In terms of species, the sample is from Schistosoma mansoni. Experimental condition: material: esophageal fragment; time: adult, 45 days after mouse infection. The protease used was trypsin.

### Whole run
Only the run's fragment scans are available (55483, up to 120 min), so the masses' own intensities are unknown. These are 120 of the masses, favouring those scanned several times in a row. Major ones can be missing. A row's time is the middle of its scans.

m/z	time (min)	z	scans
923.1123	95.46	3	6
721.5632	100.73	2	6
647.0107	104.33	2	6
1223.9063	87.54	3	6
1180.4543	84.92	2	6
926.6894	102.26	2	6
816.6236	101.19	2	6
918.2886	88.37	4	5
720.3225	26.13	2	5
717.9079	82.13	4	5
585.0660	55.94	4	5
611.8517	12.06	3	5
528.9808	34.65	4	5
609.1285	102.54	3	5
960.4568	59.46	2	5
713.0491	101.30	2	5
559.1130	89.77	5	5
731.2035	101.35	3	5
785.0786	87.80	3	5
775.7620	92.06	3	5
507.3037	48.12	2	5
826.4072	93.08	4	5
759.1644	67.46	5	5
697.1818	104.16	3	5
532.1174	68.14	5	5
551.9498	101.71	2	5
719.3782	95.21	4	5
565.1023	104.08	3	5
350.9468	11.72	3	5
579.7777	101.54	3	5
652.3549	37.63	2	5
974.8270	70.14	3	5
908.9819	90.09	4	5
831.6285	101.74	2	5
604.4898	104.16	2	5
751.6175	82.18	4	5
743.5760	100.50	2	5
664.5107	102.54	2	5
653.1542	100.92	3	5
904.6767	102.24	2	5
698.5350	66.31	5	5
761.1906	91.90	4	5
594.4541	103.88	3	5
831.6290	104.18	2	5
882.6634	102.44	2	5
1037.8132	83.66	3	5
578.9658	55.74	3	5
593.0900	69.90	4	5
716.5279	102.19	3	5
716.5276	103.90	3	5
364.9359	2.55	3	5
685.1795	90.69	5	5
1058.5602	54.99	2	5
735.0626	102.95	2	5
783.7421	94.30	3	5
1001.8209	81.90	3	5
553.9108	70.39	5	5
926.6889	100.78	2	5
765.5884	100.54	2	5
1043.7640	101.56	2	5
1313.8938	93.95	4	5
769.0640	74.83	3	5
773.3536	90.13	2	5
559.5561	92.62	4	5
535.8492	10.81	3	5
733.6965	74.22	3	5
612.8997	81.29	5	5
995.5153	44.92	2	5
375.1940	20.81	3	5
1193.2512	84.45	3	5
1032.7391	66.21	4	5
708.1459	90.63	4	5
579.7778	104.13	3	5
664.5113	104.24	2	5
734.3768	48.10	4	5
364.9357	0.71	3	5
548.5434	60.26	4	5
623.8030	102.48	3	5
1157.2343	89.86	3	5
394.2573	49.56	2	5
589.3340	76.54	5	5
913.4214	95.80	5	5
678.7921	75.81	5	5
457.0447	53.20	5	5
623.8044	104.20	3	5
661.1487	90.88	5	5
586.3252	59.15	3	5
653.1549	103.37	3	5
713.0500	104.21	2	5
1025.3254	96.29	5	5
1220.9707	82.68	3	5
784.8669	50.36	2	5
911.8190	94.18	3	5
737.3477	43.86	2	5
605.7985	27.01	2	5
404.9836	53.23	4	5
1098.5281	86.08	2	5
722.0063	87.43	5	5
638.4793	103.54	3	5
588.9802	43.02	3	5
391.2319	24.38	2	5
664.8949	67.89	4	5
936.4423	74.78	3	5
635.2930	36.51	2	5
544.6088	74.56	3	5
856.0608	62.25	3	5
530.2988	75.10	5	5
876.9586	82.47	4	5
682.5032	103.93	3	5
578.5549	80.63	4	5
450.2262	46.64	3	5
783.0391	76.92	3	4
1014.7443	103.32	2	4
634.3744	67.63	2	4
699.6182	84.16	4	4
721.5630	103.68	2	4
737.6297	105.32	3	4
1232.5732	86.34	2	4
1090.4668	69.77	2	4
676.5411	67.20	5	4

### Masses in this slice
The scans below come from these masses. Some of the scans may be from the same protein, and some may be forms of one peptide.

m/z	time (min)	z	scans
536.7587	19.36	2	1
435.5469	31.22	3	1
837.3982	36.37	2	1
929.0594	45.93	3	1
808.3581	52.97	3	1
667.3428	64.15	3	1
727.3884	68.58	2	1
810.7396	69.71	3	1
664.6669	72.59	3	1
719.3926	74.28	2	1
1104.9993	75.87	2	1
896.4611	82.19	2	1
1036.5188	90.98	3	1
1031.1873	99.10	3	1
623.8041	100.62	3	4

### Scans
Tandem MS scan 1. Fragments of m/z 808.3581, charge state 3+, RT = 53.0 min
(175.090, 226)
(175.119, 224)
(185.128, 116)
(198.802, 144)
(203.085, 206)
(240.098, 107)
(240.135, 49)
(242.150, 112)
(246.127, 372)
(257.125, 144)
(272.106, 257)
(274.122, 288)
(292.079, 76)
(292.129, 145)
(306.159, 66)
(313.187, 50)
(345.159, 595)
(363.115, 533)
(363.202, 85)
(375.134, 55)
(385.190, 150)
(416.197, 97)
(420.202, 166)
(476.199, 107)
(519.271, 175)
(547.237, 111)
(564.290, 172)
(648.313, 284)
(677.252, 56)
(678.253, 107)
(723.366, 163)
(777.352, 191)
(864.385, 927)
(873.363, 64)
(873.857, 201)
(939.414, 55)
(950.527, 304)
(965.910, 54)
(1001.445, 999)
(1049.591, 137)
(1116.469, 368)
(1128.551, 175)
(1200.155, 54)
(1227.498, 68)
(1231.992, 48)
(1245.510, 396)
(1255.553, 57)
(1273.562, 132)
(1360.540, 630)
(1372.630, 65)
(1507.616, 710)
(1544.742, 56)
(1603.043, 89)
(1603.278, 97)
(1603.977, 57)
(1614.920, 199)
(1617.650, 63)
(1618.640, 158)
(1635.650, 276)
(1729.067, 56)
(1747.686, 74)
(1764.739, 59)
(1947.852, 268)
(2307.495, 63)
Ion assignments: 175.119: y(1) +R, 306.159: y(2) +M, 420.202: y(3) +N, 519.271: y(4) +V, 648.313: y(5) +E, 777.352: y(6) +E, 864.385: y(7) +S, 1001.445: y(8) +H, 1116.469: y(9) +D, 1245.510: y(10) +E, 1360.540: y(11) +D, 1507.616: y(12) +F, 1635.650: y(13) +Q, 1947.852: y(16) +AIQ, 203.085: b(2) +AM, 363.115: b(3) +C(+57.02), 476.199: b(4) +L, 547.237: b(5) +A, 1227.498: y(10)-H2O, 1617.650: y(13)-H2O, 1618.640: y(13)-NH3, 873.363: y(14)-H2O^2+, 873.857: y(14)-NH3^2+, 965.910: y(16)-NH3^2+, 175.090: a(2), 185.128: int. LA, 242.150: int. IQ, 246.127: int. C(+57.02)L-CO, 257.125: int. QQ, 274.122: int. C(+57.02)L, 292.079: int. MC(+57.02), 313.187: int. AIQ, 345.159: int. C(+57.02)LA
Proposed peptide: AMC(+57.02)LAIQQFDEDHSEEVNMR
Confidence: 90%
Alternative assignments: none in contention
Protein: Adenylate cyclase type 9 (A0A3Q0KJS6)

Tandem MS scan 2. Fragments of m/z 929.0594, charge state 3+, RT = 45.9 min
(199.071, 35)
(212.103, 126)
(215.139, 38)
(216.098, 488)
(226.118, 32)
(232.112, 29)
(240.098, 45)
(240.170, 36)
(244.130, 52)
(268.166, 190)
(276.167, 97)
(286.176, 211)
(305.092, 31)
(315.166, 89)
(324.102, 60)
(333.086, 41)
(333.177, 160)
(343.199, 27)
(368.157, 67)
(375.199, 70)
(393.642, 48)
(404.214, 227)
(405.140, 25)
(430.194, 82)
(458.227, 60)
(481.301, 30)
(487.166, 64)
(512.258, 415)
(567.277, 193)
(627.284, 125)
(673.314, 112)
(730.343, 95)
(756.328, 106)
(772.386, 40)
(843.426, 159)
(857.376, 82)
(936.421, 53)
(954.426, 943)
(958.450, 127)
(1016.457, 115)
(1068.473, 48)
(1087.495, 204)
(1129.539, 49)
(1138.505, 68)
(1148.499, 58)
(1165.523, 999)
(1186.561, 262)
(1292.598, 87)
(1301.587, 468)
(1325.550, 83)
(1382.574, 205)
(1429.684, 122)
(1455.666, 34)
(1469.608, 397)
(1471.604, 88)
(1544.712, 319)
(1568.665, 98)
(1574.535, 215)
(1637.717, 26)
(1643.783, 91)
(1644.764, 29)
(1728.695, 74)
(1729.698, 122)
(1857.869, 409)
Ion assignments: 375.199: y(3) +AER, 512.258: y(4) +H, 627.284: y(5) +D, 756.328: y(6) +E, 857.376: y(7) +T, 954.426: y(8) +P, 1068.473: y(9) +N, 1165.523: y(10) +P, 1325.550: y(11) +C(+57.02), 1382.574: y(12) +G, 1469.608: y(13) +S, 1568.665: y(14) +V, 1728.695: y(15) +C(+57.02), 286.176: b(3) +IAT, 936.421: y(8)-H2O, 1148.499: y(10)-NH3, 268.166: b(3)-H2O, 212.103: int. PN, 215.139: int. TL, 226.118: int. VSG-H2O, 244.130: int. VSG, 305.092: int. SGC(+57.02), 324.102: int. C(+57.02)Y, 333.086: int. GDC(+57.02), 343.199: int. ATLG, 487.166: int. C(+57.02)YY, 1729.698: y(15) 13C
Proposed peptide: IATLGDC(+57.02)YYC(+57.02)VSGC(+57.02)PNPTEDHAER
Confidence: 99%
Alternative assignments: none in contention
Protein: Adenylate cyclase type 9 (A0A3Q0KJS6)
Likely co-fragmented peptide: SQVDKDVEDLYYAGEK, charge 2, m/z 929.94; its peaks: 216.098: b(2), 315.166: b(3), 333.177: y(3), 404.214: y(4), 430.194: b(4), 567.277: y(5), 673.314: b(6), 730.343: y(6), 772.386: b(7), 843.426: y(7), 958.450: y(8), 1016.457: b(9), 1087.495: y(9), 1129.539: b(10), 1186.561: y(10), 1292.598: b(11), 1301.587: y(11), 1429.684: y(12), 1455.666: b(12), 1544.712: y(13), 1643.783: y(14)

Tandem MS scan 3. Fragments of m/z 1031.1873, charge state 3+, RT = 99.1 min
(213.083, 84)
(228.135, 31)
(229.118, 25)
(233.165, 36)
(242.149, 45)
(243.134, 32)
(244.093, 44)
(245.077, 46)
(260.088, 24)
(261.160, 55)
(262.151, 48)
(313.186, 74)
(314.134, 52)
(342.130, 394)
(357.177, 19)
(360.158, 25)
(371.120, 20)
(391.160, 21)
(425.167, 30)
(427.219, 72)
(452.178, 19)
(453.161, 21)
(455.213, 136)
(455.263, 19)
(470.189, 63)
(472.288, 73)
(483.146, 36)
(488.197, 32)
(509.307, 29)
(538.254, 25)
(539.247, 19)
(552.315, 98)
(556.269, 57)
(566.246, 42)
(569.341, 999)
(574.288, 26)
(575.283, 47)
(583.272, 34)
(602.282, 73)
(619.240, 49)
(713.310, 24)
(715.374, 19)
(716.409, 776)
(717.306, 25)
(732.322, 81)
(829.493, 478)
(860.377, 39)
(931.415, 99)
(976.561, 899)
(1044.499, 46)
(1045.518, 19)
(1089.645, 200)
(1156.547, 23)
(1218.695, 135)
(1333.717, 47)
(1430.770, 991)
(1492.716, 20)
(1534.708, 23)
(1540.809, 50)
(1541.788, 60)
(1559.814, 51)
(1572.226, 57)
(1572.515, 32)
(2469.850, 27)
Ion assignments: 262.151: y(2) +SR, 472.288: y(4) +PI, 569.341: y(5) +P, 716.409: y(6) +F, 829.493: y(7) +I, 976.561: y(8) +F, 1089.645: y(9) +I, 1218.695: y(10) +E, 1333.717: y(11) +D, 1430.770: y(12) +P, 260.088: b(3) +GSD, 488.197: b(5) +VE, 619.240: b(6) +M, 732.322: b(7) +L, 860.377: b(8) +Q, 931.415: b(9) +A, 1044.499: b(10) +L, 455.263: y(4)-NH3, 228.135: y(4)-NH3^2+, 552.315: y(5)-NH3, 1540.809: y(13)-H2O, 1541.788: y(13)-NH3, 470.189: b(5)-H2O, 229.118: int. VE, 233.165: int. IF-CO, 242.149: int. LQ, 243.134: int. EI, 244.093: int. QD, 245.077: int. DE, 261.160: int. IF, 313.186: int. LQA, 342.130: int. PDE, 357.177: int. LQD, 360.158: int. VEM, 391.160: int. QDF, 455.213: int. PDEI, 602.282: int. PDEIF
Proposed peptide: GSDVEMLQALQDFVQPDEIFIFPPISR
Confidence: 99%
Alternative assignments: none in contention
Protein: Adenylate cyclase type 9 (A0A3Q0KJS6)

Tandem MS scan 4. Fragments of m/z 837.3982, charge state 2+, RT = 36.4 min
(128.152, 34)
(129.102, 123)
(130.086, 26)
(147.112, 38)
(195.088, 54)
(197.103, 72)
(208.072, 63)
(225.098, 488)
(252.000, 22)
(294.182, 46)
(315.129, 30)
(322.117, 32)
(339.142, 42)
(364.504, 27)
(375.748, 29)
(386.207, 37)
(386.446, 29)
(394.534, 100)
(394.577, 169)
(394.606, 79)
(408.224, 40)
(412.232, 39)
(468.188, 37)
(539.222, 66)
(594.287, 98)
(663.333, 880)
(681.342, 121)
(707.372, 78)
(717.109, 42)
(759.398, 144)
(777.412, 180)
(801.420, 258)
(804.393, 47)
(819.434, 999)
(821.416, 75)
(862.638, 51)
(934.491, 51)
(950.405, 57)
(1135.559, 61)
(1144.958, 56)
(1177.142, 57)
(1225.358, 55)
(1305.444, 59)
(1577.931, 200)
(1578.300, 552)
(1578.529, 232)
Ion assignments: 147.112: y(1) +K, 294.182: y(2) +F, 408.224: y(3) +N, 594.287: y(5) +GE, 707.372: y(6) +L, 821.416: y(7) +N, 934.491: y(8) +I, 1135.559: y(10) +NS, 225.098: b(2) +SH, 339.142: b(3) +N, 468.188: b(4) +E, 539.222: b(5) +A, 129.102: y(1)-H2O, 130.086: y(1)-NH3, 804.393: y(7)-NH3, 322.117: b(3)-NH3, 950.405: b(9)-NH3, 197.103: a(2), 315.129: int. NEA
Proposed peptide: SHNEANSINLGENFK
Confidence: 99%
Alternative assignments: none in contention
Protein: Adenylate cyclase type 9 (A0A3Q0KJS6)

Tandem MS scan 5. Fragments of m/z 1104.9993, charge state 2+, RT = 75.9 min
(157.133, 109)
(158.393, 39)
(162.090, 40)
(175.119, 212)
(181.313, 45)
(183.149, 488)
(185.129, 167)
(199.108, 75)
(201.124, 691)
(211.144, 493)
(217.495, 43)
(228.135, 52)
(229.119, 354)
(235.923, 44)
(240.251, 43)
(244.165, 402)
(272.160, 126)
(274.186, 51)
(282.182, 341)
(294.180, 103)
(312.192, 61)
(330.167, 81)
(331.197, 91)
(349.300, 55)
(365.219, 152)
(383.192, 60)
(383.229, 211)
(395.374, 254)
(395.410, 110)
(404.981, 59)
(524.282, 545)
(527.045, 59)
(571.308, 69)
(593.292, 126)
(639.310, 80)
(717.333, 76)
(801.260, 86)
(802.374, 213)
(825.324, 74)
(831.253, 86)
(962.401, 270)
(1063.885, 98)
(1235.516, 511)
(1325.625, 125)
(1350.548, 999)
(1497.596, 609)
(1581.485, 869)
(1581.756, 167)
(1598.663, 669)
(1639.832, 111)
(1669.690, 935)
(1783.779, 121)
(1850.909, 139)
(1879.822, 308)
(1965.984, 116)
Ion assignments: 175.119: y(1) +R, 274.186: y(2) +V, 524.282: y(4) +SY, 639.310: y(5) +D, 802.374: y(6) +Y, 962.401: y(7) +C(+57.02), 1235.516: y(9) +C(+57.02)L, 1350.548: y(10) +D, 1497.596: y(11) +F, 1598.663: y(12) +T, 1669.690: y(13) +A, 1879.822: y(15) +PL, 229.119: b(2) +DI, 330.167: b(3) +T, 201.124: a(2), 157.133: int. LA-CO, 183.149: int. PL-CO, 185.129: int. LA, 199.108: int. TP, 211.144: int. PL, 282.182: int. PLA, 294.180: int. ITP-H2O, 312.192: int. ITP, 383.229: int. TPLA
Proposed peptide: DITPLATFDC(+57.02)LC(+57.02)YDSYVR
Confidence: 99%
Alternative assignments: none in contention
Protein: Groucho-related (A0A3Q0KRU4)

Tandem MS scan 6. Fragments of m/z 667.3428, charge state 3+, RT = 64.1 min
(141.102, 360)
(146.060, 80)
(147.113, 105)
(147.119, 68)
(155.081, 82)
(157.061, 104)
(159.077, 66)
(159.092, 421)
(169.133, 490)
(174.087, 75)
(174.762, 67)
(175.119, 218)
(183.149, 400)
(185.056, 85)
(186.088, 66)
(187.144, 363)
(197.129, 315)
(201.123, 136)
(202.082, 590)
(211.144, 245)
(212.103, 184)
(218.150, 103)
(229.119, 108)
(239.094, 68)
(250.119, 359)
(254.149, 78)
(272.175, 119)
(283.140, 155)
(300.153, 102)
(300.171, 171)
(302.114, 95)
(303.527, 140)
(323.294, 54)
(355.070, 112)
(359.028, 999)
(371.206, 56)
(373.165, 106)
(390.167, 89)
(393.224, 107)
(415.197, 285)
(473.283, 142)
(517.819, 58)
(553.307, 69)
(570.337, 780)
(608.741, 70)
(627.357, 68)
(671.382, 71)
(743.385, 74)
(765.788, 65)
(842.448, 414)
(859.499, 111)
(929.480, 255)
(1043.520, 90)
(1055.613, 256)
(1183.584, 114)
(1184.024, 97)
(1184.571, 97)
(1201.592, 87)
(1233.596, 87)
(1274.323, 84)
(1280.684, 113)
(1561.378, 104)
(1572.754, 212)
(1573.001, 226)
Ion assignments: 175.119: y(1) +R, 473.283: y(4) +LAN, 570.337: y(5) +P, 671.382: y(6) +T, 842.448: y(8) +GN, 929.480: y(9) +S, 1043.520: y(10) +N, 1201.592: y(12) +SA, 300.171: b(2) +LW, 415.197: b(3) +D, 553.307: y(5)-NH3, 1183.584: y(12)-H2O, 1184.571: y(12)-NH3, 272.175: a(2), 300.153: int. DLA, 159.092: W immonium
Proposed peptide: LWDLASISANSGNTPLANR
Confidence: 99%
Alternative assignments: none in contention
Protein: Groucho-related (A0A3Q0KRU4)

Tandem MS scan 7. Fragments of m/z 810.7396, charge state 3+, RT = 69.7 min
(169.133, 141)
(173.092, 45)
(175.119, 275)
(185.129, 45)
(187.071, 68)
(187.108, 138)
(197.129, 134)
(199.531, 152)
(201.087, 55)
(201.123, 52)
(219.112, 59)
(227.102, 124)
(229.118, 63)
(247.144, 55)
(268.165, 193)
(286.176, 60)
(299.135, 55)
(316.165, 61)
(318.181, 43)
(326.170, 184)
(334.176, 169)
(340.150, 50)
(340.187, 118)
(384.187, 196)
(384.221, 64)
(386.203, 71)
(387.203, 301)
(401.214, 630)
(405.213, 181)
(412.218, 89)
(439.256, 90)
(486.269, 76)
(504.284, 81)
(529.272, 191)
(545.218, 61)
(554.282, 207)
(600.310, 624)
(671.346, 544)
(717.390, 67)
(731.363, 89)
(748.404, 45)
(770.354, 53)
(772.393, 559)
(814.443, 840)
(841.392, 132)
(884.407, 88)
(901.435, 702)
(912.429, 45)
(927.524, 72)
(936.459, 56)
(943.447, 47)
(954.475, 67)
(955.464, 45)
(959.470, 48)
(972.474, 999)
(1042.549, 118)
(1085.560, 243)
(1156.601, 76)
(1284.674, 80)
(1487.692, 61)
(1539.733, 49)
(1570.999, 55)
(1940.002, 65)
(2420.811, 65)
Ion assignments: 175.119: y(1) +R, 401.214: y(3) +PE, 529.272: y(4) +Q, 600.310: y(5) +A, 671.346: y(6) +A, 772.393: y(7) +T, 901.435: y(8) +E, 972.474: y(9) +A, 1085.560: y(10) +L, 1156.601: y(11) +A, 1487.692: y(14) +DSE, 187.108: b(2) +VS, 286.176: b(3) +V, 504.284: b(5) +FA, 384.187: y(3)-NH3, 884.407: y(8)-NH3, 268.165: b(3)-H2O, 486.269: b(5)-H2O, 169.133: int. PV-CO, 173.092: int. TA, 185.129: int. AL, 197.129: int. PV, 201.087: int. EA, 201.123: int. VE-CO, 219.112: int. FA, 227.102: int. PE, 229.118: int. VE, 247.144: int. VF, 316.165: int. FAP, 318.181: int. VFA, 326.170: int. PVE, 334.176: int. SVF, 405.213: int. SVFA, 439.256: int. PVEL, 554.282: int. PVELD
Proposed peptide: VSVFAPVELDSEALAETAAQPER as its M+1 isotope
Confidence: 90%
Alternative assignments: none in contention
Protein: a variant or close relative of ZU5 domain-containing protein (A0A5K4FE98)

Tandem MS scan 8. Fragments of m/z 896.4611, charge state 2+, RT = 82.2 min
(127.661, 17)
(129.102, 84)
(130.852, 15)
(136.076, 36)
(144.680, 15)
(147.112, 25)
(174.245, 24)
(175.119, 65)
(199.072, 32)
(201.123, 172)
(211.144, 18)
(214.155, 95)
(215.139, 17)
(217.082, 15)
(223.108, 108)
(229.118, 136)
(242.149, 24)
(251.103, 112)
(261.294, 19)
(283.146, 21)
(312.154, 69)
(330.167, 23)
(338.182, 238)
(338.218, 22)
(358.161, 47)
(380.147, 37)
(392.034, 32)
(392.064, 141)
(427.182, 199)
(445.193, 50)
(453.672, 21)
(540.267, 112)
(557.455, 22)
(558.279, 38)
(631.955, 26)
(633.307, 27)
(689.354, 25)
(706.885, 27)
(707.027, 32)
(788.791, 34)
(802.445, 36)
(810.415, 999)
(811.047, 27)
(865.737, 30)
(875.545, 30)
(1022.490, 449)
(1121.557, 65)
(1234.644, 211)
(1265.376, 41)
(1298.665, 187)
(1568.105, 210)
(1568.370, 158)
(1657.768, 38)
Ion assignments: 175.119: y(1) +R, 338.182: y(2) +Y, 810.415: y(6), 1022.490: y(8) +PD, 1121.557: y(9) +V, 1234.644: y(10) +I, 229.118: b(2) +DL, 358.161: b(3) +E, 445.193: b(4) +S, 558.279: b(5) +I, 427.182: b(4)-H2O, 540.267: b(5)-H2O, 201.123: a(2), 330.167: a(3), 199.072: int. ES-H2O, 211.144: int. PI, 217.082: int. ES, 312.154: int. VPD, 136.076: Y immonium
Proposed peptide: DLESIIVPDPIFDYR
Confidence: 99%
Alternative assignments: none in contention
Protein: DUF1741 domain-containing protein (A0A5K4FAC4)

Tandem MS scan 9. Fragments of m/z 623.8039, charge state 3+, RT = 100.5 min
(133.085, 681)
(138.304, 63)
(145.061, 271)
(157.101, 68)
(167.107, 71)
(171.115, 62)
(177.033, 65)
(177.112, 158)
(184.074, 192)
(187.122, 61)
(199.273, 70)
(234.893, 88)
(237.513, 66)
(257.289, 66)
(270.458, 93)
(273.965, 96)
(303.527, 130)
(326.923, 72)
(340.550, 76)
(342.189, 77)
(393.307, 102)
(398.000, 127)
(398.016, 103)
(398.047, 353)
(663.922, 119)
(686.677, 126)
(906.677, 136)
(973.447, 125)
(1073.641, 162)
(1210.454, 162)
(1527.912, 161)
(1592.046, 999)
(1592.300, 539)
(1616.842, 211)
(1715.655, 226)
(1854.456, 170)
Ion assignments: none
Proposed peptide: no peptide assigned

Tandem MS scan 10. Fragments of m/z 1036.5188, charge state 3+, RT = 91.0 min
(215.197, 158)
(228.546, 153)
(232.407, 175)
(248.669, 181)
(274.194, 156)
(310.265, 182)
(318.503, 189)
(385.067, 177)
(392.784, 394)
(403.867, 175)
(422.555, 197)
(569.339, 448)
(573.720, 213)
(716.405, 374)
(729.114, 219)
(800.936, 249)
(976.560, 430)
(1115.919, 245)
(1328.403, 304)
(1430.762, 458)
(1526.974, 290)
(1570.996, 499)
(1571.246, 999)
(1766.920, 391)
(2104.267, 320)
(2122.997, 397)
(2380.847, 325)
Against scan 3, this peptide measures about 15.99 Da heavier. The peaks in common include scan 3's y(5), y(6), y(8) and y(12).
Ion assignments: 569.339: y(5), 716.405: y(6) +F, 976.560: y(8) +FI, 1430.762: y(12)
Proposed peptide: GSDVEM(+15.99)LQALQDFVQPDEIFIFPPISR
Confidence: 60%
Alternative assignments: none in contention
Protein: Adenylate cyclase type 9 (A0A3Q0KJS6), if the peptide is right

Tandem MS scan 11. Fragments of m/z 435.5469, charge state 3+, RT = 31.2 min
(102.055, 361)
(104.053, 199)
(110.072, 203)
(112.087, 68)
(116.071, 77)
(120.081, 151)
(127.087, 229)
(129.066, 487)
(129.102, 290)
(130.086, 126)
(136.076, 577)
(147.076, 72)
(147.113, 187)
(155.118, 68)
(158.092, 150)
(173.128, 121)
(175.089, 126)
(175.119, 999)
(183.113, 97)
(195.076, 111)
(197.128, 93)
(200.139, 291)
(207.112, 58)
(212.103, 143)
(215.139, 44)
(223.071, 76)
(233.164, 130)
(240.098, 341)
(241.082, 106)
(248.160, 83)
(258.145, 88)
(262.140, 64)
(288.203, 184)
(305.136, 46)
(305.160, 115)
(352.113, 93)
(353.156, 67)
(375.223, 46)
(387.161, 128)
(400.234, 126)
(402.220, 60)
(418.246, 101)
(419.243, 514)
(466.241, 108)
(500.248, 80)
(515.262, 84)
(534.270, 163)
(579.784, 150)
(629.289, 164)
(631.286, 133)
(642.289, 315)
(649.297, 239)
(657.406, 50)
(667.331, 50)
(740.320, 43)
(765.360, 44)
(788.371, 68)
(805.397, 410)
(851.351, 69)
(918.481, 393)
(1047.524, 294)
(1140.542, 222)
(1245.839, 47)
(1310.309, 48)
Ion assignments: 175.119: y(1) +R, 288.203: y(2) +I, 419.243: y(3) +M, 534.270: y(4) +D, 649.297: y(5) +D, 805.397: y(6) +R, 918.481: y(7) +I, 1047.524: y(8) +E, 158.092: y(1)-NH3, 402.220: y(3)-NH3, 631.286: y(5)-H2O, 788.371: y(6)-NH3, 515.262: y(8)-H2O^2+, 579.784: y(9)-NH3^2+, 240.098: b(2)-H2O, 241.082: b(2)-NH3, 102.055: a(1), 387.161: int. RDD, 500.248: int. IRDD, 104.053: M immonium, 112.087: R-NH3 immonium
Proposed peptide: EQEIRDDMIR
Confidence: 99%
Alternative assignments: none in contention
Protein: Adenylate cyclase type 9 (A0A3Q0KJS6)

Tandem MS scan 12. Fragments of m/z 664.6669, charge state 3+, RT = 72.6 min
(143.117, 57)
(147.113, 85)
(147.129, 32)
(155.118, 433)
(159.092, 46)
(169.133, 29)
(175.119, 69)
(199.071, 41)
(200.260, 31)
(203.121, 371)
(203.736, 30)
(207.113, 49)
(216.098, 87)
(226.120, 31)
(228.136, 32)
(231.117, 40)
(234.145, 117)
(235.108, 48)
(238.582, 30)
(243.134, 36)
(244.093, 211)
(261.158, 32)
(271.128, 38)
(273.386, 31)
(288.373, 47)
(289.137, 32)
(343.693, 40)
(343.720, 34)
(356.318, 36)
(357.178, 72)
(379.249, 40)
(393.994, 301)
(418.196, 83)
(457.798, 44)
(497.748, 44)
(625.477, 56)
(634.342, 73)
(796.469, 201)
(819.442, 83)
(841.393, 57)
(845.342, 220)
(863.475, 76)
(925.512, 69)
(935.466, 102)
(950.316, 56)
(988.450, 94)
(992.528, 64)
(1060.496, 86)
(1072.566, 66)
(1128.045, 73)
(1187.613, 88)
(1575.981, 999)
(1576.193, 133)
Ion assignments: 147.113: y(1) +K, 234.145: y(2) +S, 796.469: y(7), 925.512: y(8) +E, 1187.613: y(10) +DF, 231.117: b(2) +VM, 203.121: a(2)
Proposed peptide: VMNEIFADFEHQLALSK
Confidence: 90%
Alternative assignments: none in contention
Protein: Adenylate cyclase type 9 (A0A3Q0KJS6)

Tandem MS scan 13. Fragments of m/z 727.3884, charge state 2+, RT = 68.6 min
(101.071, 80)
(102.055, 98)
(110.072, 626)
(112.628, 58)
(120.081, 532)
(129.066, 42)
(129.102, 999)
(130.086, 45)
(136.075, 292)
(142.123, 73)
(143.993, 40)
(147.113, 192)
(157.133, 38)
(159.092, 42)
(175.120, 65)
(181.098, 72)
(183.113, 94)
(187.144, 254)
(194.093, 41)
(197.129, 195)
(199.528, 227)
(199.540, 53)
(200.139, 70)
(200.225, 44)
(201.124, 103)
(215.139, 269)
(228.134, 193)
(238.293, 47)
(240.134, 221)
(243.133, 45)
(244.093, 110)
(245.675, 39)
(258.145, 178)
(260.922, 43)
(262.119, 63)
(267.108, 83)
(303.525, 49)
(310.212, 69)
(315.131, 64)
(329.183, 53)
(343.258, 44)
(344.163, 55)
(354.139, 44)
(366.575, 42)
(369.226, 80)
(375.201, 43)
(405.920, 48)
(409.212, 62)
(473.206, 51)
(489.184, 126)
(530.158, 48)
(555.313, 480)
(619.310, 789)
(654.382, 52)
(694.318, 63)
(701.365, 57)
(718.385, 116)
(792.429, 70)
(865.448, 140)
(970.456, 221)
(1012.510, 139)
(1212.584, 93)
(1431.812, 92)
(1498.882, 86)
Ion assignments: 147.113: y(1) +K, 619.310: y(5), 718.385: y(6) +V, 865.448: y(7) +F, 1012.510: y(8) +F, 215.139: b(2) +LT, 129.102: y(1)-H2O, 130.086: y(1)-NH3, 258.145: y(2)-H2O, 555.313: y(5)-CH4SO, 654.382: y(6)-CH4SO, 197.129: b(2)-H2O, 310.212: b(3)-H2O, 187.144: a(2), 329.183: int. TLN, 344.163: int. VPM(+15.99), 375.201: int. LNF, 473.206: int. PM(+15.99)VE, 102.055: E immonium, 120.081: F immonium
Proposed peptide: LTLNFFVPM(+15.99)VEK
Confidence: 99%
Alternative assignments: none in contention
Protein: Adenylate cyclase type 9 (A0A3Q0KJS6)

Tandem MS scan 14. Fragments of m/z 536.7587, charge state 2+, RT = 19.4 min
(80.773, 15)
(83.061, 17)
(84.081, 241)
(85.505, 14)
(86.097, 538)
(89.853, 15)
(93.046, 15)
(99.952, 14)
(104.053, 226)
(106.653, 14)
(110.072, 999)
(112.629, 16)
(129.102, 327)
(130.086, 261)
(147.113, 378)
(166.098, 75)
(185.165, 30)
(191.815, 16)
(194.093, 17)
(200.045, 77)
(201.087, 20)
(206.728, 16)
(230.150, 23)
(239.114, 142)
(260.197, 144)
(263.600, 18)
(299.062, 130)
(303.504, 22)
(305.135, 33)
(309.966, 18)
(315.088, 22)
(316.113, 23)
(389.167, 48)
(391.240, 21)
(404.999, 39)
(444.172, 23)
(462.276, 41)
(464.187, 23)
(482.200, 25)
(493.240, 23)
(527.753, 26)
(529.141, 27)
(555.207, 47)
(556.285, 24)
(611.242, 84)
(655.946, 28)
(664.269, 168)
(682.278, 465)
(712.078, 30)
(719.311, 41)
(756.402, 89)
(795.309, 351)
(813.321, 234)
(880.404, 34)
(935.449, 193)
Ion assignments: 147.113: y(1) +K, 260.197: y(2) +I, 391.240: y(3) +M, 462.276: y(4) +A, 935.449: y(8), 239.114: b(2) +HT, 482.200: b(4) +QD, 611.242: b(5) +E, 682.278: b(6) +A, 813.321: b(7) +M, 129.102: y(1)-H2O, 130.086: y(1)-NH3, 464.187: b(4)-H2O, 664.269: b(6)-H2O, 795.309: b(7)-H2O, 527.753: prec-H2O^2+, 201.087: int. EA, 316.113: int. DEA, 444.172: int. QDEA, 84.081: K-NH3 immonium, 86.097: L/I immonium, 104.053: M immonium, 110.072: H immonium
Proposed peptide: HTQDEAMIK
Confidence: 99%
Alternative assignments: none in contention
Protein: Adenylate cyclase type 9 (A0A3Q0KJS6)

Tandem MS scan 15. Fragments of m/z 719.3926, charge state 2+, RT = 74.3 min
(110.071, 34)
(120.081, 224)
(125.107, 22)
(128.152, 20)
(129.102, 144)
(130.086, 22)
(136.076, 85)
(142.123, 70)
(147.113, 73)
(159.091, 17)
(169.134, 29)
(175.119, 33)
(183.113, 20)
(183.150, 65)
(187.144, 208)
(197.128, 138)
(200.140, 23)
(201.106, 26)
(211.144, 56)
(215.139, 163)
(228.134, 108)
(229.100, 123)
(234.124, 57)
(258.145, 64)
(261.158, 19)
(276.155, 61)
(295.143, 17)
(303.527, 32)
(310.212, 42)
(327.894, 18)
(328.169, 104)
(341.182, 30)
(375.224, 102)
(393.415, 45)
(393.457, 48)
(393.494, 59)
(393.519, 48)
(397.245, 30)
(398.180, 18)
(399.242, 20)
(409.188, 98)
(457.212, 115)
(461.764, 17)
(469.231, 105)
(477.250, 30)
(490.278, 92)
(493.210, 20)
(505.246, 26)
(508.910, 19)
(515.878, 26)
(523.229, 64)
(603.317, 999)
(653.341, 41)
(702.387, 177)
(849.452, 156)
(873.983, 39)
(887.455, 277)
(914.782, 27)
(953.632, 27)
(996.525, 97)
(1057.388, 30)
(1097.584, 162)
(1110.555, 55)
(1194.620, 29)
Relative to scan 13, this peptide measures about 15.99 Da lighter. Recurring here: that scan's b(2) and y(1). Moved by the same mass: scan 13's y(5) to 603.317, y(6) to 702.387, y(7) to 849.452, y(8) to 996.525.
Ion assignments: 147.113: y(1) +K, 276.155: y(2) +E, 375.224: y(3) +V, 603.317: y(5) +PM, 702.387: y(6) +V, 849.452: y(7) +F, 996.525: y(8) +F, 1110.555: y(9) +N, 215.139: b(2) +LT, 129.102: y(1)-H2O, 130.086: y(1)-NH3, 258.145: y(2)-H2O, 197.128: b(2)-H2O, 310.212: b(3)-H2O, 187.144: a(2), 200.140: int. LN-CO, 201.106: int. PM-CO, 228.134: int. LN, 229.100: int. PM, 295.143: int. FF, 328.169: int. VPM, 409.188: int. NFF, 457.212: int. PMVE, 120.081: F immonium
Proposed peptide: LTLNFFVPMVEK
Confidence: 99%
Alternative assignments: none in contention
Protein: Adenylate cyclase type 9 (A0A3Q0KJS6)
Likely co-fragmented peptide: YPLITGSLVLPIPHYPAFR, charge 3, m/z 718.74; its peaks: 175.119: y(1), 490.278: y(4), 653.341: y(5), 887.455: y(7), 1097.584: y(9)

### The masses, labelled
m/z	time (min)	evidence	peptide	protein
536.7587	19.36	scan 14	HTQDEAMIK	Adenylate cyclase type 9 (A0A3Q0KJS6)
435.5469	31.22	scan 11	EQEIRDDMIR	Adenylate cyclase type 9 (A0A3Q0KJS6)
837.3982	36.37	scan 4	SHNEANSINLGENFK	Adenylate cyclase type 9 (A0A3Q0KJS6)
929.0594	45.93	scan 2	IATLGDC(+57.02)YYC(+57.02)VSGC(+57.02)PNPTEDHAER	Adenylate cyclase type 9 (A0A3Q0KJS6)
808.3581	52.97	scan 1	AMC(+57.02)LAIQQFDEDHSEEVNMR	Adenylate cyclase type 9 (A0A3Q0KJS6)
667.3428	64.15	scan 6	LWDLASISANSGNTPLANR	Groucho-related (A0A3Q0KRU4)
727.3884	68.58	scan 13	LTLNFFVPM(+15.99)VEK	Adenylate cyclase type 9 (A0A3Q0KJS6)
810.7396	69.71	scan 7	VSVFAPVELDSEALAETAAQPER as its M+1 isotope	a variant or close relative of ZU5 domain-containing protein (A0A5K4FE98)
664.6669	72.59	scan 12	VMNEIFADFEHQLALSK	Adenylate cyclase type 9 (A0A3Q0KJS6)
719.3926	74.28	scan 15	LTLNFFVPMVEK	Adenylate cyclase type 9 (A0A3Q0KJS6)
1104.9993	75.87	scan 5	DITPLATFDC(+57.02)LC(+57.02)YDSYVR	Groucho-related (A0A3Q0KRU4)
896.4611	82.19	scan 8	DLESIIVPDPIFDYR	DUF1741 domain-containing protein (A0A5K4FAC4)
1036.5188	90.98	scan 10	GSDVEM(+15.99)LQALQDFVQPDEIFIFPPISR (uncertain)	Adenylate cyclase type 9 (A0A3Q0KJS6), if the peptide is right
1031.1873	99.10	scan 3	GSDVEMLQALQDFVQPDEIFIFPPISR	Adenylate cyclase type 9 (A0A3Q0KJS6)
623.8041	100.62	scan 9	likely a PEG-type polymer or detergent, in a series 44.026 Da apart in neutral mass	-

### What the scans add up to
- Scans 1, 2, 3, 4, 11, 12, 13, 14 and 15: 8 peptides of Adenylate cyclase type 9 (A0A3Q0KJS6). These scans cover residues 242-251, 312-326, 457-480, 487-506, 594-602, 757-795 and 1182-1198 of its 1345 residues. Scan 10 may belong here too.
- Scans 5 and 6: 2 peptides of Groucho-related (A0A3Q0KRU4). These scans cover residues 620-656 of its 985 residues.